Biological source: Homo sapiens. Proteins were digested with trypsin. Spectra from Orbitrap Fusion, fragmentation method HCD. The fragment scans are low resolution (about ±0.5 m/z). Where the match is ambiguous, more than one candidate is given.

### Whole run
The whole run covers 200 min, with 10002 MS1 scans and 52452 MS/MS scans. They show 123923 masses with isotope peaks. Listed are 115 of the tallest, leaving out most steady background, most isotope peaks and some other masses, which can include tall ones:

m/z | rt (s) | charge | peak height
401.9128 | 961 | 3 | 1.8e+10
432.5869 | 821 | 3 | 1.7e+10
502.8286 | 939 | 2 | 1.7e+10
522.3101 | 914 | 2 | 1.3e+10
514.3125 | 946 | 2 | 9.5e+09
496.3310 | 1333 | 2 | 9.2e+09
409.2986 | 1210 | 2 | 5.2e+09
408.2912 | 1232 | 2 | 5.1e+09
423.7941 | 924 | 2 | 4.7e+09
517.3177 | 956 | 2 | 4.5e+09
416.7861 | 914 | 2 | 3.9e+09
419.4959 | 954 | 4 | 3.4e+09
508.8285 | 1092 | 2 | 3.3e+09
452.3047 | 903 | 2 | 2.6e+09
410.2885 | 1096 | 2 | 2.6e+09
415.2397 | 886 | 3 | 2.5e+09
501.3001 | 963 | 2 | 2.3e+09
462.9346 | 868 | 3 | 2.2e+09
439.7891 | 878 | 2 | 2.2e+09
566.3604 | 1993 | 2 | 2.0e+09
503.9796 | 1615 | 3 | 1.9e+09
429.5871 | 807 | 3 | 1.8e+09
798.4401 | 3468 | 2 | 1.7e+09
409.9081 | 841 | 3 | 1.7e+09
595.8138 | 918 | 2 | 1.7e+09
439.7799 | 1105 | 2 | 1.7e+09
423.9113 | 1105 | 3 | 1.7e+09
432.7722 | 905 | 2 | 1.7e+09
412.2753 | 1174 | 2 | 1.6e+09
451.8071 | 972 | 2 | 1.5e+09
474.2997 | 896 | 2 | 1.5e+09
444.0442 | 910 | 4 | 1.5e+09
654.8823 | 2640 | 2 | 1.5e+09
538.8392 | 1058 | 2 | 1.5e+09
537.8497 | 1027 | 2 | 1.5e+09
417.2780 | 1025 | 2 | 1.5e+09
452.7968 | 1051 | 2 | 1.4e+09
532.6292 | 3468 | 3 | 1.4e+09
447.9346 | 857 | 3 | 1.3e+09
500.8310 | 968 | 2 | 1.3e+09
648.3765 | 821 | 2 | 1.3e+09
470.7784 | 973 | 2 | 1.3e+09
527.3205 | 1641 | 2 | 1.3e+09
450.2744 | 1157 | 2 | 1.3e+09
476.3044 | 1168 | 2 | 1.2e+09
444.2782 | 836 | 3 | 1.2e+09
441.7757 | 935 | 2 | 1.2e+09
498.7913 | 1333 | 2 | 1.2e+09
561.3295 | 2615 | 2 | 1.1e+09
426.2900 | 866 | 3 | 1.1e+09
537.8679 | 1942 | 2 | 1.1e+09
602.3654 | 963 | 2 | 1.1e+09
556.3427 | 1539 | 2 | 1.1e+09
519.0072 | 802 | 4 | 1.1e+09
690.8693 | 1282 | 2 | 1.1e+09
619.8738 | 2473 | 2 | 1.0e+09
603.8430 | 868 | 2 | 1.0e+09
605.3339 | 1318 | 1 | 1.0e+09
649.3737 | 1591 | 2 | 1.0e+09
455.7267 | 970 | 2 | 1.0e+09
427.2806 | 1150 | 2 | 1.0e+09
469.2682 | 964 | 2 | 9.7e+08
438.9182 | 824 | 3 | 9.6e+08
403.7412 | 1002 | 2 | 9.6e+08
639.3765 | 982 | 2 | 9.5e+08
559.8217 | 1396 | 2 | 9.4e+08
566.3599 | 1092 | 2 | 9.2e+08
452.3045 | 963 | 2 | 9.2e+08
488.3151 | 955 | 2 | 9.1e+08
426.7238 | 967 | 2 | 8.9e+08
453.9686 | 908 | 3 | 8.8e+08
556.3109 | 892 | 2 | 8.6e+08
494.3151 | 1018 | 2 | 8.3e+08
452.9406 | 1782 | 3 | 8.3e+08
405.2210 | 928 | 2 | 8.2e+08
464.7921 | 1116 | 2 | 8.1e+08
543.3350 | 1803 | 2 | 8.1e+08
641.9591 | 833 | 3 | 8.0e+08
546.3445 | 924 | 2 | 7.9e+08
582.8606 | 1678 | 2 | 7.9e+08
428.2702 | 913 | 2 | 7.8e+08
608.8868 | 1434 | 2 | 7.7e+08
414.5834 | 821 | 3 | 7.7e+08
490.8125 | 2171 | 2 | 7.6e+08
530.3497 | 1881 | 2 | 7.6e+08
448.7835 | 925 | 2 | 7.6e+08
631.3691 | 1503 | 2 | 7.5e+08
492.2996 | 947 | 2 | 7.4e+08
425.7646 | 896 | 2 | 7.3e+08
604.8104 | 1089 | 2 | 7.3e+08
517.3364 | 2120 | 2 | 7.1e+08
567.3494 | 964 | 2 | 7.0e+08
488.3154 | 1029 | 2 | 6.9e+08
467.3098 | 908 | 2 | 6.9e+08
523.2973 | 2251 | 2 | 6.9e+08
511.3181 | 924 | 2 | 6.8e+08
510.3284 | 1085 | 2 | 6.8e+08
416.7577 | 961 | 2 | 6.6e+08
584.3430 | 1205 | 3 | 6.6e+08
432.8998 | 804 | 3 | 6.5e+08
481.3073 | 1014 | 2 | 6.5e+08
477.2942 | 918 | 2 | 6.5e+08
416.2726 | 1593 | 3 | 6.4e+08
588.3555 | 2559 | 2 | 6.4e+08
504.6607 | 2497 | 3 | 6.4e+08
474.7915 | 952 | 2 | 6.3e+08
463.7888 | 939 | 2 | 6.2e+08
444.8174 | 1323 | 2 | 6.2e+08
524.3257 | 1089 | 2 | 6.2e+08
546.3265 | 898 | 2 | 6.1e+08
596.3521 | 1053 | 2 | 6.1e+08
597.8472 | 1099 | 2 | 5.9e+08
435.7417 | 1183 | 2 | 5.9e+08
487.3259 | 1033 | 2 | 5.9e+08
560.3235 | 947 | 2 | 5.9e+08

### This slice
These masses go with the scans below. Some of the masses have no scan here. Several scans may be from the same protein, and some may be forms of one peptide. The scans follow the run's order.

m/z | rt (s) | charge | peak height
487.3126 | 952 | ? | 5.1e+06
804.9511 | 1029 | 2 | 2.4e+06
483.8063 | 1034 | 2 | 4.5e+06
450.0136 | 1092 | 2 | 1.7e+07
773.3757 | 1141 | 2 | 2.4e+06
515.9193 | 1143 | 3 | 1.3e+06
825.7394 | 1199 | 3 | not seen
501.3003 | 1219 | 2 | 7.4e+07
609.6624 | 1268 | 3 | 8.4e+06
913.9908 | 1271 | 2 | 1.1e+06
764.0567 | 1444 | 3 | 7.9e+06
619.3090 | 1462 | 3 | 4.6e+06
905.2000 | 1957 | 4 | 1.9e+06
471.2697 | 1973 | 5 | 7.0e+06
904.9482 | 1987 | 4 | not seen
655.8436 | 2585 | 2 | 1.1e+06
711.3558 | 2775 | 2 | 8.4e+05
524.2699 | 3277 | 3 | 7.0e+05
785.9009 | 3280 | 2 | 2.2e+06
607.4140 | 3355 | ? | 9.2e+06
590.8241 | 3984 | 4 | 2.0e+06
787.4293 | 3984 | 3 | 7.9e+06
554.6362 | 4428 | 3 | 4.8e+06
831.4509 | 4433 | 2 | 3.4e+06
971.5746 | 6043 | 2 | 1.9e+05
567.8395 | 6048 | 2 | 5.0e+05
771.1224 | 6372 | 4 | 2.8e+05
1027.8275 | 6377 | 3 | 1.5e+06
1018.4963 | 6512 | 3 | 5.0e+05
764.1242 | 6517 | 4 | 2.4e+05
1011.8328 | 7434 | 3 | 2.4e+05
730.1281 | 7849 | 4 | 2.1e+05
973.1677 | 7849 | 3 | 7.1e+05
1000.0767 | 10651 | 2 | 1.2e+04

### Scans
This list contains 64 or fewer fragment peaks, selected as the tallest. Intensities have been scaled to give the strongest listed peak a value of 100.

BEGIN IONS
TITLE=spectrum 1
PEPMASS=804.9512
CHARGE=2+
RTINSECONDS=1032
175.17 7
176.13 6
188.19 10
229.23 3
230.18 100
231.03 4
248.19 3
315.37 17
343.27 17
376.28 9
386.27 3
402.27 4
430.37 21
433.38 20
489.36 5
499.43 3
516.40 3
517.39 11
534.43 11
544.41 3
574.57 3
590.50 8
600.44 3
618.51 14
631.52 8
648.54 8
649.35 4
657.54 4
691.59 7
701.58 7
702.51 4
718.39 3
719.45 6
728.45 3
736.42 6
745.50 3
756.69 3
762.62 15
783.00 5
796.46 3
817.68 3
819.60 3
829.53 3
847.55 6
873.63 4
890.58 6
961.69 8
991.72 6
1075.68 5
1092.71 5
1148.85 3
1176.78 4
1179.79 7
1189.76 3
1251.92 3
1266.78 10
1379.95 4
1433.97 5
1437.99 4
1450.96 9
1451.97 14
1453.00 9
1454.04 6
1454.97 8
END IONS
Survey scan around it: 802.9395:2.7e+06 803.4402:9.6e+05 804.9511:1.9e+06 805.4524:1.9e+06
Explained peaks:
| m/z | ion |
|---|---|
| 430.37 | b2 |
| 433.38 | y2 |
| 315.37 | a1 |
| 343.27 | b1 |
| 762.62 | y5 |
| 618.51 | b4 |
| 517.39 | b3 |
| 534.43 | y3 |
| 1266.78 | y10 |
| 376.28 | y1 |
| 648.54 | y4 |
| 631.52 | y4-NH3 |
| 961.69 | b7 |
| 701.58 | b5-H2O |
| 691.59 | a5 |
| 1179.79 | y9 |
| 847.55 | b6 |
| 719.45 | b5 |
| 991.72 | y7 |
| 890.58 | y6 |
| 489.36 | a3 |
| 1092.71 | y8 |
| 649.35 | y4 isotope |
| 873.63 | y6-NH3 |
| 1176.78 | b9 |
| 702.51 | b5-H2O isotope |
| 402.27 | a2 |
| 600.44 | b4-H2O |
| 829.53 | b6-H2O |
| 745.50 | y5-NH3 |
| 819.60 | a6 |
| 499.43 | b3-H2O |
| 516.40 | y3-H2O |
Best match: [+229.1629]-LSSTTQNNTGK[+229.1629]
Estimated probability: 99%
From: Integrator complex subunit 12 (INTS12, Q96CB8)

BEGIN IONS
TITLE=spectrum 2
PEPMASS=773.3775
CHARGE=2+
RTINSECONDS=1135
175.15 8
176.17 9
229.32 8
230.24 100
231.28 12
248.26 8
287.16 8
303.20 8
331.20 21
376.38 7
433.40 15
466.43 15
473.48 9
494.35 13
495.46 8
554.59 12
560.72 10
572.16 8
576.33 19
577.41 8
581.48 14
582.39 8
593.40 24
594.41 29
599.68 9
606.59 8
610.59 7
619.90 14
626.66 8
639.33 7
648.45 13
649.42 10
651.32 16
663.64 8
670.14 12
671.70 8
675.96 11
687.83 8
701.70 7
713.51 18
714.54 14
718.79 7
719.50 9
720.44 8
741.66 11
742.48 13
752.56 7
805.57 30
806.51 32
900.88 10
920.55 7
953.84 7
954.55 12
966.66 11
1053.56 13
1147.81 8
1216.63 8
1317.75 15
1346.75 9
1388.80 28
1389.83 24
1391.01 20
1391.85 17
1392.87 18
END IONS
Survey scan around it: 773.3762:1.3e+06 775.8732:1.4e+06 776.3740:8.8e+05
Explained peaks:
| m/z | ion |
|---|---|
| 805.57 | y5 |
| 593.40 | y3 |
| 331.20 | b1 |
| 576.33 | y3-NH3 |
| 466.43 | a2 |
| 433.40 | y2 |
| 581.48 | b3 |
| 494.35 | b2 |
| 741.66 | b4 |
| 303.20 | a1 |
| 577.41 | y3-NH3 isotope |
| 376.38 | y1 |
Best match: [+229.1629]-TYSC[+57.0215]PDC[+57.0215]GK[+229.1629]
Estimated probability: 99%
From: Zinc finger protein 768 (ZNF768, Q9H5H4)

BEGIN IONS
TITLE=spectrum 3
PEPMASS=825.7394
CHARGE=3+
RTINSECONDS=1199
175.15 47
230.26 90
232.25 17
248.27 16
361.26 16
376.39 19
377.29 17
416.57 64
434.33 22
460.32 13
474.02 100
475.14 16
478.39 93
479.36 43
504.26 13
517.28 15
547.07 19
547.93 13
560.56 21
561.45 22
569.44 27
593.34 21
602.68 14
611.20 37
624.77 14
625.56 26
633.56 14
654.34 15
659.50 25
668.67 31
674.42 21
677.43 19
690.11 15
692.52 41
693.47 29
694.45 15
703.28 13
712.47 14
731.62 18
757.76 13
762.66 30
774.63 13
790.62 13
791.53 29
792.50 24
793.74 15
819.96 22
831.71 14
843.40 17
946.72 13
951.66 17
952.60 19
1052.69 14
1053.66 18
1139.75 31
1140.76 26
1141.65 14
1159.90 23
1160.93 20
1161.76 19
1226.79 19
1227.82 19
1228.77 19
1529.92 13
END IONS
Explained peaks:
| m/z | ion |
|---|---|
| 474.02 | b4^2 |
| 478.39 | y4 |
| 416.57 | b3^2 |
| 175.15 | y1 |
| 692.52 | y6 |
| 668.67 | b8^2 |
| 1139.75 | y10 |
| 762.66 | b10^2 |
| 791.53 | y7 |
| 1140.76 | y10 isotope |
| 593.34 | y5 |
| 674.42 | y6-H2O |
| 1226.79 | y11 |
| 951.66 | y8 |
| 517.28 | b5^2 |
| 831.71 | b3 |
| 1052.69 | y9 |
| 946.72 | b4 |
| 460.32 | y4-H2O |
Best match: [+229.1629]-K[+229.1629]EDDSSQSSTC[+57.0215]VVDTTTR isolated at M+1
Estimated probability: 80%
Could also be: [+229.1629]-K[+229.1629]EDDSSQ[+0.9840]SSTC[+57.0215]VVDTTTR (prob. 5%)
The extra dalton could be deamidation or an isotope peak.
From: Transmembrane protein 201 (TMEM201, Q5SNT2)

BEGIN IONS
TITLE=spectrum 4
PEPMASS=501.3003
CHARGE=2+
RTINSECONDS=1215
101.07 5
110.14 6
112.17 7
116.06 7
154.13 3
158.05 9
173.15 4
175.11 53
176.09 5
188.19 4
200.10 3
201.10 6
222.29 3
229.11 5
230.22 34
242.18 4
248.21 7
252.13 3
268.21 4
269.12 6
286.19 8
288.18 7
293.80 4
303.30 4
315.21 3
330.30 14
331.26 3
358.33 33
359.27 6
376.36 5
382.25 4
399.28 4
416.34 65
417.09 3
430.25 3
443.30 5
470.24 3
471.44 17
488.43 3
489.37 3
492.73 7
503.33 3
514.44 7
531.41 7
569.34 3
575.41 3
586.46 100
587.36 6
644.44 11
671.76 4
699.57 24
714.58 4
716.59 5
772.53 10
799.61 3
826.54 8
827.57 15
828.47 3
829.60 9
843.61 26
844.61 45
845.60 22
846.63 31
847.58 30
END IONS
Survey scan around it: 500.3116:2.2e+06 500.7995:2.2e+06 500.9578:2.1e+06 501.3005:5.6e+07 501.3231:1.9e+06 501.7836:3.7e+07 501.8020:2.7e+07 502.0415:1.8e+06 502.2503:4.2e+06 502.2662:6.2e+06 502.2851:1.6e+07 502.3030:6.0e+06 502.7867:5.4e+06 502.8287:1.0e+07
Explained peaks:
| m/z | ion |
|---|---|
| 586.46 | y5 |
| 416.34 | y3 or b2 |
| 175.11 | y1 |
| 699.57 | b5 |
| 827.57 | b6 |
| 286.19 | y2-NH3 |
| 587.36 | y5 isotope |
| 303.30 | y2 |
| 799.61 | a6 |
| 828.47 | b6 isotope |
Best match: [+229.1629]-ADLGLQR
Estimated probability: 55%
Could also be: [+229.1629]-QIGDALR (prob. 10%); something unlisted (prob. 35%)
The evidence is split between these peptides.

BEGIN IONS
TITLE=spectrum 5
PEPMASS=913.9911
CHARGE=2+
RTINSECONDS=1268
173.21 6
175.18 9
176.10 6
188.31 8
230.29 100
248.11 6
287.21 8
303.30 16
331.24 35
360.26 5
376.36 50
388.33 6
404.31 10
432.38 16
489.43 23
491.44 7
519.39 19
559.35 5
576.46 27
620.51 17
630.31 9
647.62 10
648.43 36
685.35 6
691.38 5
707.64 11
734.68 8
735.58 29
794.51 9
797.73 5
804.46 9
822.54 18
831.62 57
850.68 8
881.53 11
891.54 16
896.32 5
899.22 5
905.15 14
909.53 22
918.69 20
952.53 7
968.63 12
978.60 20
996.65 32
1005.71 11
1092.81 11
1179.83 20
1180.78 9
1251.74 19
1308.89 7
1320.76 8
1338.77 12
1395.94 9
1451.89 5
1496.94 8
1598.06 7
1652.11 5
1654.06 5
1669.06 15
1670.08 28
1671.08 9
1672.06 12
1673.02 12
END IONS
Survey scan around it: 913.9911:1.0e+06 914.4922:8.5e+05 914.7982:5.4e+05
Explained peaks:
| m/z | ion |
|---|---|
| 831.62 | y6 |
| 376.36 | y1 |
| 648.43 | b4 |
| 331.24 | b1 |
| 996.65 | b8 |
| 735.58 | b5 |
| 576.46 | y3 |
| 489.43 | y2 |
| 909.53 | b7 |
| 918.69 | y7 |
| 978.60 | b8-H2O |
| 1179.83 | y10 |
| 519.39 | b3 |
| 1251.74 | b11 |
| 822.54 | b6 |
| 620.51 | a4 |
| 432.38 | b2 |
| 303.30 | a1 |
| 891.54 | b7-H2O |
| 905.15 | p-H2O^2 |
| 1338.77 | b12 |
| 881.53 | a7 |
| 1005.71 | y8 |
| 1092.81 | y9 |
| 404.31 | a2 |
| 647.62 | y4 |
| 1180.78 | y10 isotope |
| 794.51 | a6 |
| 1395.94 | y12 |
| 804.46 | b6-H2O |
| 734.68 | y5 |
| 1320.76 | b12-H2O |
| 1496.94 | y13 |
| 1308.89 | y11 |
| 491.44 | a3 |
| 1451.89 | b13 |
| 559.35 | y3-NH3 |
Best match: [+229.1629]-TTSESSSSPSASLK[+229.1629]
Estimated probability: 99%
From: Integrator complex subunit 12 (INTS12, Q96CB8)

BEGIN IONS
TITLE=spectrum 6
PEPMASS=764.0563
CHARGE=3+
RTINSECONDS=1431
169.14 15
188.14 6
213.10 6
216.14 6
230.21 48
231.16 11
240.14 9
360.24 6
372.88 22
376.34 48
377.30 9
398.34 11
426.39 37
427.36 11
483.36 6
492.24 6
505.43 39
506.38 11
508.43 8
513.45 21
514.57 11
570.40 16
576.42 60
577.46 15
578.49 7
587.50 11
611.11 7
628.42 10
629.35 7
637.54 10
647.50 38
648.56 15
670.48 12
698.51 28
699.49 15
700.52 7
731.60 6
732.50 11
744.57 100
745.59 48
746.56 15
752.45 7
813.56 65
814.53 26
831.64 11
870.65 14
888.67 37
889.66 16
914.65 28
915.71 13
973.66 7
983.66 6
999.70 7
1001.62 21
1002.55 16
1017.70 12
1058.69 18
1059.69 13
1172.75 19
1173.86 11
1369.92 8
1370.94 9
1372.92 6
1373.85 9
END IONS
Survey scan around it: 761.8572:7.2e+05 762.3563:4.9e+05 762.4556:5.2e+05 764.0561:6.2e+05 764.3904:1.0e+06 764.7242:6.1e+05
Explained peaks:
| m/z | ion |
|---|---|
| 744.57 | y5 |
| 813.56 | b6 |
| 576.42 | y3 |
| 376.34 | y1 |
| 745.59 | y5 isotope |
| 505.43 | y2 |
| 647.50 | y4 |
| 888.67 | y7 |
| 426.39 | b2 |
| 914.65 | b7 |
| 698.51 | b5 |
| 372.88 | y5^2 |
| 513.45 | b3 |
| 1001.62 | b8 |
| 1172.75 | b10 |
| 1058.69 | b9 |
| 570.40 | b4 |
| 1002.55 | b8 isotope |
| 577.46 | y3 isotope |
| 699.49 | b5 isotope |
| 648.56 | y4 isotope |
| 870.65 | y7-H2O |
| 1059.69 | b9 isotope |
| 915.71 | b7 isotope |
| 670.48 | a5 |
| 1017.70 | y8 |
| 506.38 | y2 isotope |
| 398.34 | a2 |
| 1173.86 | b10 isotope |
| 831.64 | y6 |
| 427.36 | b2 isotope |
| 628.42 | b11-H2O^2 |
| 637.54 | b11^2 |
| 377.30 | y1 isotope |
| 999.70 | y8-H2O |
| 983.66 | b8-H2O |
Best match: [+229.1629]-PVSGQDTSGNTEGSPAAEK[+229.1629]
Estimated probability: 99%
From: Chloride channel CLIC-like protein 1 (CLCC1, Q96S66)

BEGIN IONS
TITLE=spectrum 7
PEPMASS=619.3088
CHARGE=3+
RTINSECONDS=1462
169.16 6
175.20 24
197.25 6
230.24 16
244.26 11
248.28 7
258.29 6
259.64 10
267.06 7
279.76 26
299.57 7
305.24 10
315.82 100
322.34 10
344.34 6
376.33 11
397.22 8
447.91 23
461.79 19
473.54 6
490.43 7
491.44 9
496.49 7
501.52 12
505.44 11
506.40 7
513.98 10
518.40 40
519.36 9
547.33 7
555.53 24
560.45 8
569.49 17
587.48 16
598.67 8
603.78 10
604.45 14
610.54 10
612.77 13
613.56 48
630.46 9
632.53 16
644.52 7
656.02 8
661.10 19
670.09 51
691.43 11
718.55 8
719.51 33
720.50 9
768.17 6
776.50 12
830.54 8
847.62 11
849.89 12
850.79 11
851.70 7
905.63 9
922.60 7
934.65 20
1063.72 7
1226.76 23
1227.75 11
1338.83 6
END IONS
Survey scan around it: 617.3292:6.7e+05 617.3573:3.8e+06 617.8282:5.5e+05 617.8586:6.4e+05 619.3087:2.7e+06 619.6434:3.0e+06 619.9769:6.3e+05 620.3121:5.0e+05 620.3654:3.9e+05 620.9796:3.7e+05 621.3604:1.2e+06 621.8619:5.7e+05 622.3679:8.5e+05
Explained peaks:
| m/z | ion |
|---|---|
| 315.82 | b3^2 |
| 670.09 | b9^2 |
| 518.40 | y4 |
| 719.51 | y6 |
| 175.20 | y1 |
| 1226.76 | y10 |
| 934.65 | y8 |
| 461.79 | b5^2 |
| 661.10 | b9-H2O^2 |
| 569.49 | b7^2 |
| 632.53 | y5 |
| 776.50 | b4-NH3 |
| 505.44 | b6^2 |
| 847.62 | y7 |
| 1227.75 | y10 isotope |
| 305.24 | y2-NH3 |
| 322.34 | y2 |
| 630.46 | b3 |
| 905.63 | b5-NH3 |
| 519.36 | y4 isotope |
| 720.50 | y6 isotope |
| 560.45 | b7-H2O^2 |
| 830.54 | y7-NH3 |
| 718.55 | b10^2 |
| 397.22 | b4^2 |
| 496.49 | b6-H2O^2 |
| 922.60 | b5 |
| 1063.72 | y9 |
| 258.29 | b2^2 |
| 1338.83 | b9 |
| 768.17 | b11^2 |
Best match: [+229.1629]-REDYESQSNPVFR
Estimated probability: 99%
From: Chloride channel CLIC-like protein 1 (CLCC1, Q96S66)

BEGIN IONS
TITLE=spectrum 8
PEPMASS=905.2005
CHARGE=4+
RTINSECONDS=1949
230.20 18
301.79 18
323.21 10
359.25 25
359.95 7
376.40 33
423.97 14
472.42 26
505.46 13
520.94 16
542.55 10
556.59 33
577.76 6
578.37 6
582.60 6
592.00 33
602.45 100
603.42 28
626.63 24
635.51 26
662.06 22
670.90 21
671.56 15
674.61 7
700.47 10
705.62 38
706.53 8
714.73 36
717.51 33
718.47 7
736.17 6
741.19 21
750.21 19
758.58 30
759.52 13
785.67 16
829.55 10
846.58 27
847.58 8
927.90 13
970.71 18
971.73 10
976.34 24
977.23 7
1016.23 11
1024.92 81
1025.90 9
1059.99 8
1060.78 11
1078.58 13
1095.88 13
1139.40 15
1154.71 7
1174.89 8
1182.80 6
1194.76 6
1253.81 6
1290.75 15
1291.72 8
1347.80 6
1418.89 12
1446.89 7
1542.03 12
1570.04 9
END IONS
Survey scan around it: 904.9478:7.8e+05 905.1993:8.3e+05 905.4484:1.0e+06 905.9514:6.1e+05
Explained peaks:
| m/z | ion |
|---|---|
| 602.45 | y3 or b3 |
| 1024.92 | y16^2 |
| 705.62 | b12-H2O^2 |
| 714.73 | b12^2 |
| 376.40 | y1 |
| 556.59 | b8^2 |
| 592.00 | b9^2 |
| 717.51 | b4 |
| 758.58 | y5 |
| 846.58 | b5 |
| 472.42 | b6^2 |
| 635.51 | b10^2 |
| 359.25 | b4^2 |
| 976.34 | y15^2 |
| 670.90 | b11^2 |
| 750.21 | b13^2 |
| 301.79 | b3^2 or y3^2 |
| 970.71 | y7 |
| 520.94 | b7^2 |
| 785.67 | b14^2 |
| 1139.40 | y19^2 |
| 423.97 | b5^2 |
| 505.46 | y2 |
| 759.52 | y5 isotope |
| 1095.88 | y18^2 |
| 829.55 | b5-NH3 |
| 700.47 | b4-NH3 |
| 971.73 | y7 isotope |
| 847.58 | b5 isotope |
| 1059.99 | y17^2 |
| 1174.89 | y20^2 |
| 1154.71 | a9 |
| 718.47 | b4 isotope |
| 1182.80 | b9 |
| 1253.81 | y22^2 |
Best match: [+229.1629]-RSEDEPPAASASAAPPPQRDEEEPDGVPEK[+229.1629] isolated at M+1
Estimated probability: 90%
From: PRKC apoptosis WT1 regulator protein (PAWR, Q96IZ0)

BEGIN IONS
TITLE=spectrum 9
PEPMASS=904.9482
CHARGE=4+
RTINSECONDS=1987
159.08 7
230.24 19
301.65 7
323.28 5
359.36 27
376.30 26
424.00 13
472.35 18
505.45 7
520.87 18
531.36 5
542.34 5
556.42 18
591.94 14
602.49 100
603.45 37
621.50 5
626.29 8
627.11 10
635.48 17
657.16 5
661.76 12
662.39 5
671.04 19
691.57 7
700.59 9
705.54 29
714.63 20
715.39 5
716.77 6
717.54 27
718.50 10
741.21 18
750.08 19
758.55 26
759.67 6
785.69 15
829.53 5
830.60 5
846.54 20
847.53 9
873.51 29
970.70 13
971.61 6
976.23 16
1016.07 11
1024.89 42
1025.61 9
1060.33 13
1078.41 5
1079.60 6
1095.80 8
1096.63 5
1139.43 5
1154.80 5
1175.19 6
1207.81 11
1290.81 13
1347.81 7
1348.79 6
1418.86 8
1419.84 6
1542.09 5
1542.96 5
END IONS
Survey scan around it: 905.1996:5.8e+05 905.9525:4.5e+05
Explained peaks:
| m/z | ion |
|---|---|
| 602.49 | y3 or b3 |
| 1024.89 | y16^2 |
| 873.51 | y6 |
| 359.36 | y1-NH3 or b4^2 |
| 717.54 | b4 |
| 758.55 | y5 |
| 376.30 | y1 |
| 846.54 | b5 |
| 714.63 | b12^2 |
| 750.08 | b13^2 |
| 671.04 | b11^2 |
| 520.87 | b7^2 |
| 472.35 | b6^2 |
| 556.42 | b8^2 |
| 635.48 | b10^2 |
| 976.23 | y15^2 |
| 785.69 | b14^2 |
| 591.94 | b9^2 |
| 1060.33 | y17^2 |
| 970.70 | y7 |
| 424.00 | b5^2 |
| 718.50 | b4 isotope |
| 847.53 | b5 isotope |
| 1095.80 | y18^2 |
| 505.45 | y2 |
| 759.67 | y5 isotope |
| 971.61 | y7 isotope |
| 1139.43 | y19^2 |
| 1154.80 | a9 |
| 829.53 | b5-NH3 |
Best match: [+229.1629]-RSEDEPPAASASAAPPPQRDEEEPDGVPEK[+229.1629]
Estimated probability: 99%
From: PRKC apoptosis WT1 regulator protein (PAWR, Q96IZ0)

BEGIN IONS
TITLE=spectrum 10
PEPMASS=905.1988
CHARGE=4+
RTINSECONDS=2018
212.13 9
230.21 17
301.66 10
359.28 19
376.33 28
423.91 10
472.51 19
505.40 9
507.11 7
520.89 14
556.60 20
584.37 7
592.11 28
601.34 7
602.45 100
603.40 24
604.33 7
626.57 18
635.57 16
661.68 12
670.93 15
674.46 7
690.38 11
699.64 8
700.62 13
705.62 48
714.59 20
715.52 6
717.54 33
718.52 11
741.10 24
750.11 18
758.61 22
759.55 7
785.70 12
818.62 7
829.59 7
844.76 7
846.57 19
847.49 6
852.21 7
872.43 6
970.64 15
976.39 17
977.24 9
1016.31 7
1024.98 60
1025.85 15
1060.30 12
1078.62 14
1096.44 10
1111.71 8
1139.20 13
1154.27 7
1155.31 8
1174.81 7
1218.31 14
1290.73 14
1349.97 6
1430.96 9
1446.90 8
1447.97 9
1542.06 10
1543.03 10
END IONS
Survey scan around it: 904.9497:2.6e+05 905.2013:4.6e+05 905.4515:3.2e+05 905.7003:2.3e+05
Explained peaks:
| m/z | ion |
|---|---|
| 602.45 | y3 or b3 |
| 1024.98 | y16^2 |
| 705.62 | b12-H2O^2 |
| 717.54 | b4 |
| 376.33 | y1 |
| 592.11 | b9^2 |
| 758.61 | y5 |
| 556.60 | b8^2 |
| 714.59 | b12^2 |
| 472.51 | b6^2 |
| 846.57 | b5 |
| 359.28 | b4^2 or y1-NH3 |
| 750.11 | b13^2 |
| 976.39 | y15^2 |
| 635.57 | b10^2 |
| 970.64 | y7 |
| 670.93 | b11^2 |
| 520.89 | b7^2 |
| 1218.31 | y21^2 |
| 1139.20 | y19^2 |
| 785.70 | b14^2 |
| 1060.30 | y17^2 |
| 718.52 | b4 isotope |
| 301.66 | b3^2 or y3^2 |
| 423.91 | b5^2 |
| 505.40 | y2 |
| 1111.71 | b8 |
| 829.59 | b5-NH3 |
| 759.55 | y5 isotope |
| 1174.81 | y20^2 |
| 847.49 | b5 isotope |
Best match: [+229.1629]-RSEDEPPAASASAAPPPQRDEEEPDGVPEK[+229.1629] isolated at M+1
Estimated probability: 70%
Could also be: [+229.1629]-RSEDEPPAASASAAPPPQ[+0.9840]RDEEEPDGVPEK[+229.1629] (prob. 15%); something unlisted (prob. 15%)
The extra dalton could be deamidation or an isotope peak.
From: PRKC apoptosis WT1 regulator protein (PAWR, Q96IZ0)

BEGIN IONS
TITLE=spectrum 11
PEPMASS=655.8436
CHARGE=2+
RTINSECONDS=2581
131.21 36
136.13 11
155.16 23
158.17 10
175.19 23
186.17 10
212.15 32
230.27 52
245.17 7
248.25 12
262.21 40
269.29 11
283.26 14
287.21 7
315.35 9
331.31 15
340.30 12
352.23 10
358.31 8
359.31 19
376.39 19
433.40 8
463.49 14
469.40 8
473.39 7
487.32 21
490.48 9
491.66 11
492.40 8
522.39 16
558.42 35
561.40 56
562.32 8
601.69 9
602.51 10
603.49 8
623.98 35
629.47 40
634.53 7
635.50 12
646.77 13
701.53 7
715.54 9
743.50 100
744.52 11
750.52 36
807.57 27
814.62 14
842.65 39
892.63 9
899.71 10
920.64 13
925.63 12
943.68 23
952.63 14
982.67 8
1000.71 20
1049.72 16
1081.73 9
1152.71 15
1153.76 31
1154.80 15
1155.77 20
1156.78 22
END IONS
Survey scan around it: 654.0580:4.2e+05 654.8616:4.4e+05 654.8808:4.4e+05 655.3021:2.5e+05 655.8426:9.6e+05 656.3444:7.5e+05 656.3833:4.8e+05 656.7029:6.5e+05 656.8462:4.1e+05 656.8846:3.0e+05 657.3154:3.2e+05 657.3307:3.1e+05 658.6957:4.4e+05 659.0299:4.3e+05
Explained peaks:
| m/z | ion |
|---|---|
| 561.40 | y5 |
| 262.21 | y2 |
| 750.52 | b4 |
| 807.57 | b5 |
| 175.19 | y1 |
| 487.32 | y4-NH3 |
| 359.31 | b1 |
| 522.39 | b2 |
| 1049.72 | b7 |
| 331.31 | a1 |
| 952.63 | y8 |
| 920.64 | b6 |
| 635.50 | b3 |
| 136.13 | immonium Y |
| 158.17 | y1-NH3 |
| 892.63 | a6 |
| 562.32 | y5 isotope |
| 245.17 | y2-NH3 |
Best match: [+229.1629]-EYIDGLESR
Estimated probability: 99%
From: Cyclic AMP-responsive element-binding protein 3-like protein 4 (CREB3L4, Q8TEY5)

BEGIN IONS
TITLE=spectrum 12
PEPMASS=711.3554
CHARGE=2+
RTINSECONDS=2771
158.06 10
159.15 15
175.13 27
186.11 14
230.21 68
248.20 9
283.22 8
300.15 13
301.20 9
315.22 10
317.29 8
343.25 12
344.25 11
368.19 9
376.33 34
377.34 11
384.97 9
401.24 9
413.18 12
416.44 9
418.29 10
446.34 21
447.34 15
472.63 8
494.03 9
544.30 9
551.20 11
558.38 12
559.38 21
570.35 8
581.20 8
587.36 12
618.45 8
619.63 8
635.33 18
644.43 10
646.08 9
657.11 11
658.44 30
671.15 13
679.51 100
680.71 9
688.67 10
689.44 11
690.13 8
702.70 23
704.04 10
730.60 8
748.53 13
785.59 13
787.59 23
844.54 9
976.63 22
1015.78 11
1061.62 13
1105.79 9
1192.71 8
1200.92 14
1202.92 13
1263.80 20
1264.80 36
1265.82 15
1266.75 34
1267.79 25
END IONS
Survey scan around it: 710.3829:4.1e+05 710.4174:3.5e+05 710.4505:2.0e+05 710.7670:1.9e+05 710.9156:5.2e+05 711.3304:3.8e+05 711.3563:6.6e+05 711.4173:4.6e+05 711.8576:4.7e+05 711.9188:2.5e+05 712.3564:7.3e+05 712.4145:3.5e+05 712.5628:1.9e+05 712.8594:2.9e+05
Explained peaks:
| m/z | ion |
|---|---|
| 658.44 | b4 |
| 175.13 | y1 |
| 787.59 | b5 |
| 702.70 | p-H2O^2 |
| 976.63 | y8 |
| 559.38 | b3 |
| 446.34 | b2 |
| 635.33 | y5 |
| 159.15 | immonium W |
| 1061.62 | b8 |
| 343.25 | y2-H2O |
| 418.29 | y3 or a2 |
| 844.54 | b6 |
| 401.24 | y3-NH3 |
| 317.29 | b1 |
Best match: [+229.1629]-SELVEGC[+57.0215]GWR
Estimated probability: 99%
From: Tripartite motif-containing protein 14 (TRIM14, Q14142)

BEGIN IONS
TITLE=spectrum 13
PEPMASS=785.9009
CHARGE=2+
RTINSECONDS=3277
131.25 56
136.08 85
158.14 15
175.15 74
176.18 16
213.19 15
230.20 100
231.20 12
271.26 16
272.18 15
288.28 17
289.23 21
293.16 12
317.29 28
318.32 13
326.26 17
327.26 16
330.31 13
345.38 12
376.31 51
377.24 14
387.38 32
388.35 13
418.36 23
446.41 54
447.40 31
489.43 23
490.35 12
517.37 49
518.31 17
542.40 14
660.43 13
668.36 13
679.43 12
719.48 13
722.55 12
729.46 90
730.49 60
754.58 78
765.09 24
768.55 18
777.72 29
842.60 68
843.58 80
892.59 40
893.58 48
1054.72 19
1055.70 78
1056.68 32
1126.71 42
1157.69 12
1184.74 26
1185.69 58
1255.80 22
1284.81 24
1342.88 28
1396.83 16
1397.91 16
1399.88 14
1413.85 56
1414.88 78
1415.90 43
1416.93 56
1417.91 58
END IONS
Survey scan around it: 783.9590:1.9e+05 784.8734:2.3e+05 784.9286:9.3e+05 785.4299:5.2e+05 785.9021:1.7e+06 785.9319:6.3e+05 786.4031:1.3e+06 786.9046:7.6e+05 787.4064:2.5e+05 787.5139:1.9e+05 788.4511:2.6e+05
Explained peaks:
| m/z | ion |
|---|---|
| 729.46 | b5 |
| 136.08 | immonium Y |
| 1055.70 | b7 |
| 175.15 | y1 |
| 842.60 | y6 |
| 446.41 | b2 |
| 517.37 | b3 |
| 892.59 | b6 |
| 387.38 | y3 |
| 1056.68 | b7 isotope |
| 317.29 | b1 |
| 1184.74 | b8 |
| 489.43 | a3 |
| 418.36 | a2 |
| 289.23 | a1 |
| 1054.72 | y8 |
| 518.31 | b3 isotope |
| 288.28 | y2 |
| 1396.83 | b10 |
| 1397.91 | b10 isotope |
| 271.26 | y2-NH3 |
| 158.14 | y1-NH3 |
| 679.43 | y5 |
Best match: [+229.1629]-SEAPDYYEVIR
Estimated probability: 99%
From: Histone acetyltransferase KAT2A (KAT2A, Q92830)

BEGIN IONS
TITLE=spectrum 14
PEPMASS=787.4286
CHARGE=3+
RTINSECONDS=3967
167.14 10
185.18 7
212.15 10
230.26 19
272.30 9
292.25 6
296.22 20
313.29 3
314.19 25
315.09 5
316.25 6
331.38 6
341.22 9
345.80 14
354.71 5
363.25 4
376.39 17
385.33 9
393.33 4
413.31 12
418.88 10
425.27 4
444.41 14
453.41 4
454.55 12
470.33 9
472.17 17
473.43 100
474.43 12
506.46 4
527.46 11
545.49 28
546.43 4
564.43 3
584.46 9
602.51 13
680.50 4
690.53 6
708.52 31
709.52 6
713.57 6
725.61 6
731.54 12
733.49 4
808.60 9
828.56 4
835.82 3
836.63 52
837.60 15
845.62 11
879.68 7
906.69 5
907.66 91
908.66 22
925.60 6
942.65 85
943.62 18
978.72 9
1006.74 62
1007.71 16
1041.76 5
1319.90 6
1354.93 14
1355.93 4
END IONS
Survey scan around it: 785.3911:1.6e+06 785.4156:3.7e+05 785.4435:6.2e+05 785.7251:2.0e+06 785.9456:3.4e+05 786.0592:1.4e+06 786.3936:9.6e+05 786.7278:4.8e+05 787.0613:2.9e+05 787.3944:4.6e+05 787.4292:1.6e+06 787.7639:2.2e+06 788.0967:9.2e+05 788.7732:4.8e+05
Explained peaks:
| m/z | ion |
|---|---|
| 473.43 | y2 |
| 907.66 | b6 |
| 942.65 | y6 |
| 1006.74 | b7 |
| 836.63 | b5 |
| 708.52 | b4 |
| 545.49 | b3 |
| 943.62 | y6 isotope |
| 472.17 | y6^2 |
| 376.39 | y1 |
| 1007.71 | b7 isotope |
| 837.60 | b5 isotope |
| 1354.93 | y10 |
| 444.41 | b2 |
| 602.51 | y3 |
| 454.55 | b6^2 |
| 731.54 | y4 |
| 474.43 | y2 isotope |
| 845.62 | y5 |
| 527.46 | b3-H2O |
| 418.88 | b5^2 |
| 978.72 | a7 |
| 584.46 | y3-H2O |
| 808.60 | a5 |
| 879.68 | a6 |
| 690.53 | b4-H2O |
| 331.38 | b1 |
| 713.57 | y4-H2O |
| 709.52 | b4 isotope |
| 925.60 | y6-NH3 |
| 1319.90 | b10 |
| 1041.76 | y7 |
| 1355.93 | y10 isotope |
| 546.43 | b3 isotope |
| 680.50 | a4 |
| 828.56 | y5-NH3 |
Best match: [+229.1629]-TITYQAVPSEVPNEEPK[+229.1629]
Estimated probability: 99%
From: Eukaryotic translation initiation factor 2A (EIF2A, Q9BY44)

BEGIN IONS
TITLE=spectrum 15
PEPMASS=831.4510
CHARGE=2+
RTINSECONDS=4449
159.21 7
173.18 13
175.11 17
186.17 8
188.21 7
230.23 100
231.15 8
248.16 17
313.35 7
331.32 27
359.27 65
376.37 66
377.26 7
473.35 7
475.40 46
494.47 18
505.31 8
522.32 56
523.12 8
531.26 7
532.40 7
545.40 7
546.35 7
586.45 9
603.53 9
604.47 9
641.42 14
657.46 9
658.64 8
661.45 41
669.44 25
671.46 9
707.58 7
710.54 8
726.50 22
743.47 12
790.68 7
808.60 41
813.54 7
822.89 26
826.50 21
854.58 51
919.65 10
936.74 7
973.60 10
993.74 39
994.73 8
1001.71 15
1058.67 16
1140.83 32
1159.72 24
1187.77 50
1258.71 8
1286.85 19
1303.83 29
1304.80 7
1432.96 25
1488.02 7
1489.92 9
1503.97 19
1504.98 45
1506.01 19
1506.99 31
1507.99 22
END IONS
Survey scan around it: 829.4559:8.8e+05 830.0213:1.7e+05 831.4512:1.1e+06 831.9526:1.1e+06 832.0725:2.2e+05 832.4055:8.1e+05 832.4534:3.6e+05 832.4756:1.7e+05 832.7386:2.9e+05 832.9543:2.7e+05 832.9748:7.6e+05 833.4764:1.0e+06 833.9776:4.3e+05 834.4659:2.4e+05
Explained peaks:
| m/z | ion |
|---|---|
| 376.37 | y1 |
| 359.27 | b1 |
| 522.32 | b2 |
| 854.58 | b5 |
| 1187.77 | b8 |
| 475.40 | y2 |
| 661.45 | y4 |
| 808.60 | y5 |
| 993.74 | y7 |
| 1140.83 | y8 |
| 1303.83 | y9 |
| 331.32 | a1 |
| 822.89 | p-H2O^2 |
| 669.44 | b3 |
| 1159.72 | a8 |
| 726.50 | b4 |
| 826.50 | a5 |
| 1286.85 | b9 or y9-NH3 |
| 494.47 | a2 |
| 1058.67 | b7 |
| 1001.71 | b6 |
| 641.42 | a3 |
| 919.65 | y6-NH3 |
| 973.60 | a6 |
| 586.45 | y3-H2O |
| 523.12 | b2 isotope |
| 1258.71 | a9 |
| 505.31 | b2-NH3 |
| 994.73 | y7 isotope |
| 936.74 | y6 |
| 790.68 | y5-H2O |
| 377.26 | y1 isotope |
| 1304.80 | y9 isotope |
Best match: [+229.1629]-EYFGQFGEVK[+229.1629]
Estimated probability: 99%
From: RNA-binding protein Musashi homolog 1 (MSI1, O43347)

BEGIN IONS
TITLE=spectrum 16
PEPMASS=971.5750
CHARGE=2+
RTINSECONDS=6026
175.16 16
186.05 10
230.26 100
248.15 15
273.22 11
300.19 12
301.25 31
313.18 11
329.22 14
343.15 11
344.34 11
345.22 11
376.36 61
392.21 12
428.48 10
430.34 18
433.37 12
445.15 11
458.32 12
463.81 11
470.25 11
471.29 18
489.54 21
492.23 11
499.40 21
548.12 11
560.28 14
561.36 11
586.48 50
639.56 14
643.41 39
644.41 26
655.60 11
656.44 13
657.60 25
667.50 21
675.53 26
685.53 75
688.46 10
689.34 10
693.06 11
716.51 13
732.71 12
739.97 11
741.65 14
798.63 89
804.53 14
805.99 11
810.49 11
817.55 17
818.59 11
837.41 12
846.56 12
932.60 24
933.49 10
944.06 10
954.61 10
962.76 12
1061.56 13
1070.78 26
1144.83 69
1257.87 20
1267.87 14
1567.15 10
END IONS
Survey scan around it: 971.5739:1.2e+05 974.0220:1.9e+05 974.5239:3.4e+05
Explained peaks:
| m/z | ion |
|---|---|
| 798.63 | b6 |
| 685.53 | b5 |
| 1144.83 | y8 |
| 376.36 | y1 |
| 586.48 | b4 |
| 675.53 | y3 |
| 657.60 | a5 or y3-H2O |
| 489.54 | y2 |
| 499.40 | b3 |
| 667.50 | b5-H2O |
| 1257.87 | y9 |
| 804.53 | y4 |
| 1267.87 | b11 |
| 962.76 | p-H2O^2 |
| 428.48 | b2 |
Best match: [+229.1629]-PTASVIPSGVEWIK[+229.1629]
Estimated probability: 99%
From: Sulfide:quinone oxidoreductase, mitochondrial (SQOR, Q9Y6N5)

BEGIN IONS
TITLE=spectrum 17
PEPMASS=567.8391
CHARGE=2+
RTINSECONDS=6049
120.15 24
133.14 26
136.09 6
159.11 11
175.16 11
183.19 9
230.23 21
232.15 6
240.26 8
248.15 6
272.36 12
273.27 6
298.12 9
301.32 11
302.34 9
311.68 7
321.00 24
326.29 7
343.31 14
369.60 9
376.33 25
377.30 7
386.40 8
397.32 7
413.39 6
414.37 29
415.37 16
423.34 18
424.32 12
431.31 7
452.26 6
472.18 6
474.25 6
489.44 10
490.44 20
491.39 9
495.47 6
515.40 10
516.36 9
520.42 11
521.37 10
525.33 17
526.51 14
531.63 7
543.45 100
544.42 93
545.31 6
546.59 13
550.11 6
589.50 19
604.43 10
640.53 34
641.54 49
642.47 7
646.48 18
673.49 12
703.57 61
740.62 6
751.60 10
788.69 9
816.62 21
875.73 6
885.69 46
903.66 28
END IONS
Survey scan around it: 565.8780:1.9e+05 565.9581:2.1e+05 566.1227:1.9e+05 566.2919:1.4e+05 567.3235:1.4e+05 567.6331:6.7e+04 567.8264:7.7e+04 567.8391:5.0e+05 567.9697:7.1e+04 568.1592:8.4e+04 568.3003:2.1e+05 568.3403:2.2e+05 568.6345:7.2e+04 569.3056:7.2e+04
Explained peaks:
| m/z | ion |
|---|---|
| 703.57 | b5 |
| 885.69 | b7-H2O |
| 414.37 | y4-H2O |
| 903.66 | b7 |
| 133.14 | y1 |
| 120.15 | immonium F |
| 816.62 | b6 |
| 490.44 | b2 |
| 589.50 | b3 |
| 646.48 | b4 |
| 343.31 | b1 |
| 489.44 | y5 |
| 491.39 | b2 isotope |
| 232.15 | y2 |
| 875.73 | a7 |
Best match: [+229.1629]-IFVGGLSVN
Estimated probability: 99%
From: RNA-binding protein Musashi homolog 1 (MSI1, O43347)

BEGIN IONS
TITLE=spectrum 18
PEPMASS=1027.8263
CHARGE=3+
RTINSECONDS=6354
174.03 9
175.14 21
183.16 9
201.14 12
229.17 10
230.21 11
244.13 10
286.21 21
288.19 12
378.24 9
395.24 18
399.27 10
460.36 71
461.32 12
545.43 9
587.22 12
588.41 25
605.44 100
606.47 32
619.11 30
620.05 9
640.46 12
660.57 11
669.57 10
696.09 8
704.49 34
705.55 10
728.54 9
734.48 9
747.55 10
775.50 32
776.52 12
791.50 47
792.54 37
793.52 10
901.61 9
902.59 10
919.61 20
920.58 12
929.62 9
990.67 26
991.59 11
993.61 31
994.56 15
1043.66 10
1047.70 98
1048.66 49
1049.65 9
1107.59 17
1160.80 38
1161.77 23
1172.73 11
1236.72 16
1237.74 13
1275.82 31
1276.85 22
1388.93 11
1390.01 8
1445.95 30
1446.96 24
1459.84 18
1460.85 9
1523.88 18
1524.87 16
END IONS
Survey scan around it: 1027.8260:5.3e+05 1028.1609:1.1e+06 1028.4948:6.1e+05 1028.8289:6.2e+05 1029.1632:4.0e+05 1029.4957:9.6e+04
Explained peaks:
| m/z | ion |
|---|---|
| 605.44 | y5 |
| 1047.70 | y10 |
| 460.36 | b2 |
| 1048.66 | y10 isotope |
| 791.50 | y7 |
| 1160.80 | y11 |
| 704.49 | b4 |
| 606.47 | y5 isotope |
| 775.50 | b5 |
| 993.61 | b6 |
| 1275.82 | y12 |
| 1445.95 | y14 |
| 990.67 | y9 |
| 588.41 | y5-NH3 |
| 1446.96 | y14 isotope |
| 1161.77 | y11 isotope |
| 1276.85 | y12 isotope |
| 175.14 | y1 |
| 919.61 | y8 |
| 1523.88 | b11 |
| 395.24 | y3 |
| 1107.59 | b7 |
| 1236.72 | b8 |
| 1524.87 | b11 isotope |
| 994.56 | b6 isotope |
| 1237.74 | b8 isotope |
| 776.52 | b5 isotope |
| 920.58 | y8 isotope |
| 461.32 | b2 isotope |
| 991.59 | y9 isotope |
| 1388.93 | y13 |
| 902.59 | y8-NH3 |
| 705.55 | b4 isotope |
| 669.57 | b9^2 |
| 747.55 | a5 |
| 734.48 | y6 |
| 901.61 | y8-H2O |
| 1390.01 | y13 isotope |
Best match: [+229.1629]-TEPM[+15.9949]AW[+31.9898]NETADLGLDIGAQGEPLGYR
Estimated probability: 90%
From: Catenin beta-1 (CTNNB1, P35222)

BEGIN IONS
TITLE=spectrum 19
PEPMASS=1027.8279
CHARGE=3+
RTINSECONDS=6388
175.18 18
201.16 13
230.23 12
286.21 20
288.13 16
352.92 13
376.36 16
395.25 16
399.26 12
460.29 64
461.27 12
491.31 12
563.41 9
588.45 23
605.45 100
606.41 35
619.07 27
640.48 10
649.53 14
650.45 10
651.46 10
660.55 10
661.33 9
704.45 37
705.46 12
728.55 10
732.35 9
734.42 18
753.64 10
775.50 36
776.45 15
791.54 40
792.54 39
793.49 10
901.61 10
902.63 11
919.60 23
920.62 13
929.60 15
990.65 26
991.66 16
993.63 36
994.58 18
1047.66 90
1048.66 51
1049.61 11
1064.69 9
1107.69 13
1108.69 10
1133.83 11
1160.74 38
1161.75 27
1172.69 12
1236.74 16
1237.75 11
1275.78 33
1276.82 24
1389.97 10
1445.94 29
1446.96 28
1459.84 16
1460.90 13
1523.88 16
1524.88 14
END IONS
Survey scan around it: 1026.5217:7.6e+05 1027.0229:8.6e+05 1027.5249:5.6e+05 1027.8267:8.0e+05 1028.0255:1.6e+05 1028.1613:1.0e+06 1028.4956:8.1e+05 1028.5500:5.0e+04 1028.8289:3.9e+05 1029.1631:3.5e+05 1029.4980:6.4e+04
The same precursor as scan 18. The peaks in common include scan 18's y6, y7, y8, y9, y10, y11, y12 and y14.
Explained peaks:
| m/z | ion |
|---|---|
| 605.45 | y5 |
| 1047.66 | y10 |
| 460.29 | b2 |
| 1048.66 | y10 isotope |
| 791.54 | y7 |
| 1160.74 | y11 |
| 704.45 | b4 |
| 775.50 | b5 |
| 993.63 | b6 |
| 606.41 | y5 isotope |
| 1275.78 | y12 |
| 1445.94 | y14 |
| 1446.96 | y14 isotope |
| 619.07 | b8^2 |
| 1161.75 | y11 isotope |
| 990.65 | y9 |
| 1276.82 | y12 isotope |
| 588.45 | y5-NH3 |
| 919.60 | y8 |
| 175.18 | y1 |
| 734.42 | y6 |
| 994.58 | b6 isotope |
| 991.66 | y9 isotope |
| 1523.88 | b11 |
| 395.25 | y3 |
| 1236.74 | b8 |
| 776.45 | b5 isotope |
| 1524.88 | b11 isotope |
| 352.92 | b4^2 |
| 1107.69 | b7 |
| 920.62 | y8 isotope |
| 461.27 | b2 isotope |
| 705.46 | b4 isotope |
| 902.63 | y8-NH3 |
| 1237.75 | b8 isotope |
| 901.61 | y8-H2O |
| 1108.69 | b7 isotope |
Best match: [+229.1629]-TEPM[+15.9949]AW[+31.9898]NETADLGLDIGAQGEPLGYR
Estimated probability: 90%
From: Catenin beta-1 (CTNNB1, P35222)

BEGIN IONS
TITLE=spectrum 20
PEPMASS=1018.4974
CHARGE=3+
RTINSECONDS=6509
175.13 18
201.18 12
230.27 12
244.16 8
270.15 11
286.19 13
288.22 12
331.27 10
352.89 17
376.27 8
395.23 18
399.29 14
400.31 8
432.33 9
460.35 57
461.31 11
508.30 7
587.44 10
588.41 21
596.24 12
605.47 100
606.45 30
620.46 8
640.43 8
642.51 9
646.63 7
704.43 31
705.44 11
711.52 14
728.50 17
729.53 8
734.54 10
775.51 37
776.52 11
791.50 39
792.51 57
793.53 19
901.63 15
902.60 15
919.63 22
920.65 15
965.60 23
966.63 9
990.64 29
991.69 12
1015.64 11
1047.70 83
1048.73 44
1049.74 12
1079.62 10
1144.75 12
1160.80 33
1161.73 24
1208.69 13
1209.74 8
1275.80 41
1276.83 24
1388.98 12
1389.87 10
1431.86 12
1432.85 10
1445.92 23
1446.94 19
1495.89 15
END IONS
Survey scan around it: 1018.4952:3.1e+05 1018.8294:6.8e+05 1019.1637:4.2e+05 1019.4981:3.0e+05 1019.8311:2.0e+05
Relative to scan 18, the neutral mass is about 27.99 Da lighter. Recurring here: scan 18's y6, y7, y8, y9, y10, y12, y13 and y14. Shifted by that mass: that scan's b6 to 965.60, b7 to 1079.62, b8 to 1208.69, b11 to 1495.89.
Explained peaks:
| m/z | ion |
|---|---|
| 605.47 | y5 |
| 1047.70 | y10 |
| 460.35 | b2 |
| 1048.73 | y10 isotope |
| 1275.80 | y12 |
| 791.50 | y7 |
| 775.51 | b5 |
| 1160.80 | y11 or b20^2 |
| 704.43 | b4 |
| 606.45 | y5 isotope |
| 990.64 | y9 |
| 1276.83 | y12 isotope |
| 965.60 | b6 |
| 1445.92 | y14 |
| 919.63 | y8 |
| 588.41 | y5-NH3 |
| 1446.94 | y14 isotope |
| 395.23 | y3 |
| 175.13 | y1 |
| 920.65 | y8 isotope |
| 902.60 | y8-NH3 |
| 1495.89 | b11 |
| 901.63 | y8-H2O |
| 1208.69 | b8 |
| 1388.98 | y13 |
| 991.69 | y9 isotope |
| 776.52 | b5 isotope |
| 461.31 | b2 isotope |
| 705.44 | b4 isotope |
| 1389.87 | y13 isotope |
| 587.44 | y5-H2O |
| 734.54 | y6 |
| 1079.62 | b7 |
| 331.27 | b1 |
| 966.63 | b6 isotope |
| 432.33 | a2 |
| 1209.74 | b8 isotope |
| 508.30 | y4 |
Best match: [+229.1629]-TEPM[+15.9949]AW[+3.9949]NETADLGLDIGAQGEPLGYR
Estimated probability: 90%
From: Catenin beta-1 (CTNNB1, P35222)

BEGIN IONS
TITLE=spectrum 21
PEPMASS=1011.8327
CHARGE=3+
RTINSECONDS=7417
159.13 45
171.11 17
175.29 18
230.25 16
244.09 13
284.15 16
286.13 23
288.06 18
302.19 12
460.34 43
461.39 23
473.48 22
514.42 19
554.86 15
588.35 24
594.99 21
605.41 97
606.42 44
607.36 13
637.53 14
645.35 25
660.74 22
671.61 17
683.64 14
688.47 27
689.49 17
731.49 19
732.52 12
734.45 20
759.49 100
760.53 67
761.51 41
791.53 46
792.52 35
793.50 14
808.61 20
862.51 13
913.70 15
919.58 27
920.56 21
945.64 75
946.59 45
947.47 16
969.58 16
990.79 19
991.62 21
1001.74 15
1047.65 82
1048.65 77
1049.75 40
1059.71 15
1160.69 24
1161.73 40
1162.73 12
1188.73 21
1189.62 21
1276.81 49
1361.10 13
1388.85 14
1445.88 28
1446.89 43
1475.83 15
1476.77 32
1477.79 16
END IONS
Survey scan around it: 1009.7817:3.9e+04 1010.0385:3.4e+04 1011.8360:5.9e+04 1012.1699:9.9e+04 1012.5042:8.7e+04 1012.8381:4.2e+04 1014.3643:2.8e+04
Against scan 20, the neutral mass is about 19.99 Da lighter. Recurring here: that scan's y1, y5, y6, y7, y8, y10, y13 and y14. Moved by the same mass: that scan's b6 to 945.64, b7 to 1059.71, b8 to 1188.73, b11 to 1475.83.
Explained peaks:
| m/z | ion |
|---|---|
| 759.49 | b5 |
| 605.41 | y5 |
| 1047.65 | y10 |
| 945.64 | b6 |
| 791.53 | y7 |
| 946.59 | b6 isotope |
| 159.13 | immonium W |
| 606.42 | y5 isotope |
| 460.34 | b2 |
| 1445.88 | y14 |
| 688.47 | b4 |
| 919.58 | y8 |
| 588.35 | y5-NH3 |
| 1160.69 | y11 |
| 473.48 | b6^2 |
| 594.99 | b8^2 |
| 1188.73 | b8 |
| 734.45 | y6 |
| 731.49 | a5 |
| 175.29 | y1 |
| 1475.83 | b11 |
| 1059.71 | b7 |
| 1388.85 | y13 |
Best match: [+229.1629]-TEPMAWNETADLGLDIGAQGEPLGYR
Estimated probability: 99%
From: Catenin beta-1 (CTNNB1, P35222)

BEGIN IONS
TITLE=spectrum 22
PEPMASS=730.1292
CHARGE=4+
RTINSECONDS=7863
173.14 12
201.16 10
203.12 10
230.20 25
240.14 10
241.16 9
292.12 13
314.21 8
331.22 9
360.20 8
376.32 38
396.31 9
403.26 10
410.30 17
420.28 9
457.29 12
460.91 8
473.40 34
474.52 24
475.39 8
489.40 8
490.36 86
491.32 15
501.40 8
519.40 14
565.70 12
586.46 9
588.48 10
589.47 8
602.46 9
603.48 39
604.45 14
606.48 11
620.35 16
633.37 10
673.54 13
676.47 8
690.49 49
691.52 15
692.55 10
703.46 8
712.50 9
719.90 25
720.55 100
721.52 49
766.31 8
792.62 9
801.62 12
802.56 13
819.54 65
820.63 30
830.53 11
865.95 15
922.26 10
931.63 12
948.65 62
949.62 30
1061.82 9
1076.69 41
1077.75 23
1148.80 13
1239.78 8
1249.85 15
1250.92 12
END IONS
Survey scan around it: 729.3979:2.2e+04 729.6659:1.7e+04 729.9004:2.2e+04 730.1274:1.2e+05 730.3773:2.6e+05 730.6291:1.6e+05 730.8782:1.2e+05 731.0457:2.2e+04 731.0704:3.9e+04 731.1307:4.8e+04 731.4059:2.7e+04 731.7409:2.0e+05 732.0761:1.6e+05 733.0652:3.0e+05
Explained peaks:
| m/z | ion |
|---|---|
| 490.36 | y2 |
| 819.54 | y5 or b6 |
| 948.65 | y6 |
| 690.49 | y4 |
| 1076.69 | b8 |
| 603.48 | y3 |
| 376.32 | y1 |
| 473.40 | y2-NH3 |
| 949.62 | y6 isotope |
| 719.90 | b11^2 |
| 1077.75 | b8 isotope |
| 410.30 | y5^2 or b6^2 |
| 691.52 | y4 isotope |
| 1249.85 | y9 |
| 491.32 | y2 isotope |
| 519.40 | b3 |
| 604.45 | y3 isotope |
| 802.56 | y5-NH3 or b6-NH3 |
| 1148.80 | y8 |
| 673.54 | y4-NH3 |
| 801.62 | b6-H2O or y5-H2O |
| 931.63 | y6-NH3 or b7-NH3 |
| 606.48 | b4 |
| 588.48 | b4-H2O |
| 331.22 | b1 |
| 1061.82 | y7 |
| 586.46 | y3-NH3 |
| 1239.78 | b9 |
| 703.46 | b5-NH3 |
| 501.40 | b3-H2O |
Best match: [+229.1629]-TSTSNVEQYQAMVTSLEESLNK[+229.1629]
Estimated probability: 99%
From: Nucleoprotein TPR (TPR, P12270)

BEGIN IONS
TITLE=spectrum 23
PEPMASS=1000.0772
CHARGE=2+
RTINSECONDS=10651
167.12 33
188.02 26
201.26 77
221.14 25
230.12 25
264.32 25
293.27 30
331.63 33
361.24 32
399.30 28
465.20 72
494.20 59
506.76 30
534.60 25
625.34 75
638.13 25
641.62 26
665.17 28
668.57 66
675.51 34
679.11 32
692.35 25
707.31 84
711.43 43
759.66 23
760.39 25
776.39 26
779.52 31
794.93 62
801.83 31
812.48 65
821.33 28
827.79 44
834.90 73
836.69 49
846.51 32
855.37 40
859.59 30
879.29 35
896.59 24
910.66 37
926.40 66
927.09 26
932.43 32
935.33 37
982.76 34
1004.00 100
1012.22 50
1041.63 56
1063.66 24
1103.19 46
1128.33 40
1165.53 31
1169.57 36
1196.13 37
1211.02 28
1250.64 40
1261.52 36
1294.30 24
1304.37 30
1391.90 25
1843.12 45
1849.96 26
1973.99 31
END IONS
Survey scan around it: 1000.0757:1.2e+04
Explained peaks: no assignments
Best match: no confident match

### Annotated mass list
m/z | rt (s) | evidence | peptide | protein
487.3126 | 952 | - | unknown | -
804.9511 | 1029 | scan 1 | [+229.1629]-LSSTTQNNTGK[+229.1629] | INTS12
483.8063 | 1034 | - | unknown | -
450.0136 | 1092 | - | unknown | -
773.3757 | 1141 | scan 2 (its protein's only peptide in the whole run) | [+229.1629]-TYSC[+57.0215]PDC[+57.0215]GK[+229.1629] | ZNF768 (rests on one peptide)
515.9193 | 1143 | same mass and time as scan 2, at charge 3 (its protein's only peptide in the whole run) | [+229.1629]-TYSC[+57.0215]PDC[+57.0215]GK[+229.1629] | ZNF768 (rests on one peptide)
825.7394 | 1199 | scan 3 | [+229.1629]-K[+229.1629]EDDSSQSSTC[+57.0215]VVDTTTR isolated at M+1 (uncertain) | TMEM201
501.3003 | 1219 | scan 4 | [+229.1629]-ADLGLQR (uncertain) | -
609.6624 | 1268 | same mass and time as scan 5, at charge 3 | [+229.1629]-TTSESSSSPSASLK[+229.1629] | INTS12
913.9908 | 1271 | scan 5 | [+229.1629]-TTSESSSSPSASLK[+229.1629] | INTS12
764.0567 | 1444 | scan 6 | [+229.1629]-PVSGQDTSGNTEGSPAAEK[+229.1629] | CLCC1
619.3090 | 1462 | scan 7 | [+229.1629]-REDYESQSNPVFR | CLCC1
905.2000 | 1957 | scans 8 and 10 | [+229.1629]-RSEDEPPAASASAAPPPQRDEEEPDGVPEK[+229.1629] isolated at M+1 | PAWR
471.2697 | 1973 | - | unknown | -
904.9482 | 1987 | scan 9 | [+229.1629]-RSEDEPPAASASAAPPPQRDEEEPDGVPEK[+229.1629] | PAWR
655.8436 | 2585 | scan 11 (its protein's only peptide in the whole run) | [+229.1629]-EYIDGLESR | CREB3L4 (rests on one peptide)
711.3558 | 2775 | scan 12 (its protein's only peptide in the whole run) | [+229.1629]-SELVEGC[+57.0215]GWR | TRIM14 (rests on one peptide)
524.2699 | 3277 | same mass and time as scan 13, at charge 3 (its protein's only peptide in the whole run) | [+229.1629]-SEAPDYYEVIR | KAT2A (rests on one peptide)
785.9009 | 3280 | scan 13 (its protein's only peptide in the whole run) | [+229.1629]-SEAPDYYEVIR | KAT2A (rests on one peptide)
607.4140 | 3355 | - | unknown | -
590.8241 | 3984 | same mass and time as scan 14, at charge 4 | [+229.1629]-TITYQAVPSEVPNEEPK[+229.1629] | EIF2A
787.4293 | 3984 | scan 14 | [+229.1629]-TITYQAVPSEVPNEEPK[+229.1629] | EIF2A
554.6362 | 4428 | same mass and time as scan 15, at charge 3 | [+229.1629]-EYFGQFGEVK[+229.1629] | MSI1
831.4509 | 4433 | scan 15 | [+229.1629]-EYFGQFGEVK[+229.1629] | MSI1
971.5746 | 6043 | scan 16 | [+229.1629]-PTASVIPSGVEWIK[+229.1629] | SQOR
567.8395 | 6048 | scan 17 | [+229.1629]-IFVGGLSVN | MSI1
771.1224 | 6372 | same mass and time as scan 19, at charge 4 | [+229.1629]-TEPM[+15.9949]AW[+31.9898]NETADLGLDIGAQGEPLGYR | CTNNB1
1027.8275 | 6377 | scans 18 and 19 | [+229.1629]-TEPM[+15.9949]AW[+31.9898]NETADLGLDIGAQGEPLGYR | CTNNB1
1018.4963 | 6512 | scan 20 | [+229.1629]-TEPM[+15.9949]AW[+3.9949]NETADLGLDIGAQGEPLGYR | CTNNB1
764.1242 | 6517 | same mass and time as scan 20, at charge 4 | [+229.1629]-TEPM[+15.9949]AW[+3.9949]NETADLGLDIGAQGEPLGYR | CTNNB1
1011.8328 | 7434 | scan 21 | [+229.1629]-TEPMAWNETADLGLDIGAQGEPLGYR | CTNNB1
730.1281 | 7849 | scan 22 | [+229.1629]-TSTSNVEQYQAMVTSLEESLNK[+229.1629] | TPR
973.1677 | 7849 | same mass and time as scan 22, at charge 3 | [+229.1629]-TSTSNVEQYQAMVTSLEESLNK[+229.1629] | TPR
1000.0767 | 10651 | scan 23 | unknown | -

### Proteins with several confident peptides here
- Scans 1 and 5: 2 peptides of Integrator complex subunit 12 (INTS12, Q96CB8). These scans cover residues 310-320 and 420-433 of its 462 residues.
- Scans 6 and 7: 2 peptides of Chloride channel CLIC-like protein 1 (CLCC1, Q96S66). These scans cover residues 86-98 and 496-514 of its 551 residues.
- Scans 15 and 17: 2 peptides of RNA-binding protein Musashi homolog 1 (MSI1, O43347). These scans cover residues 38-47 and 111-119 of its 362 residues.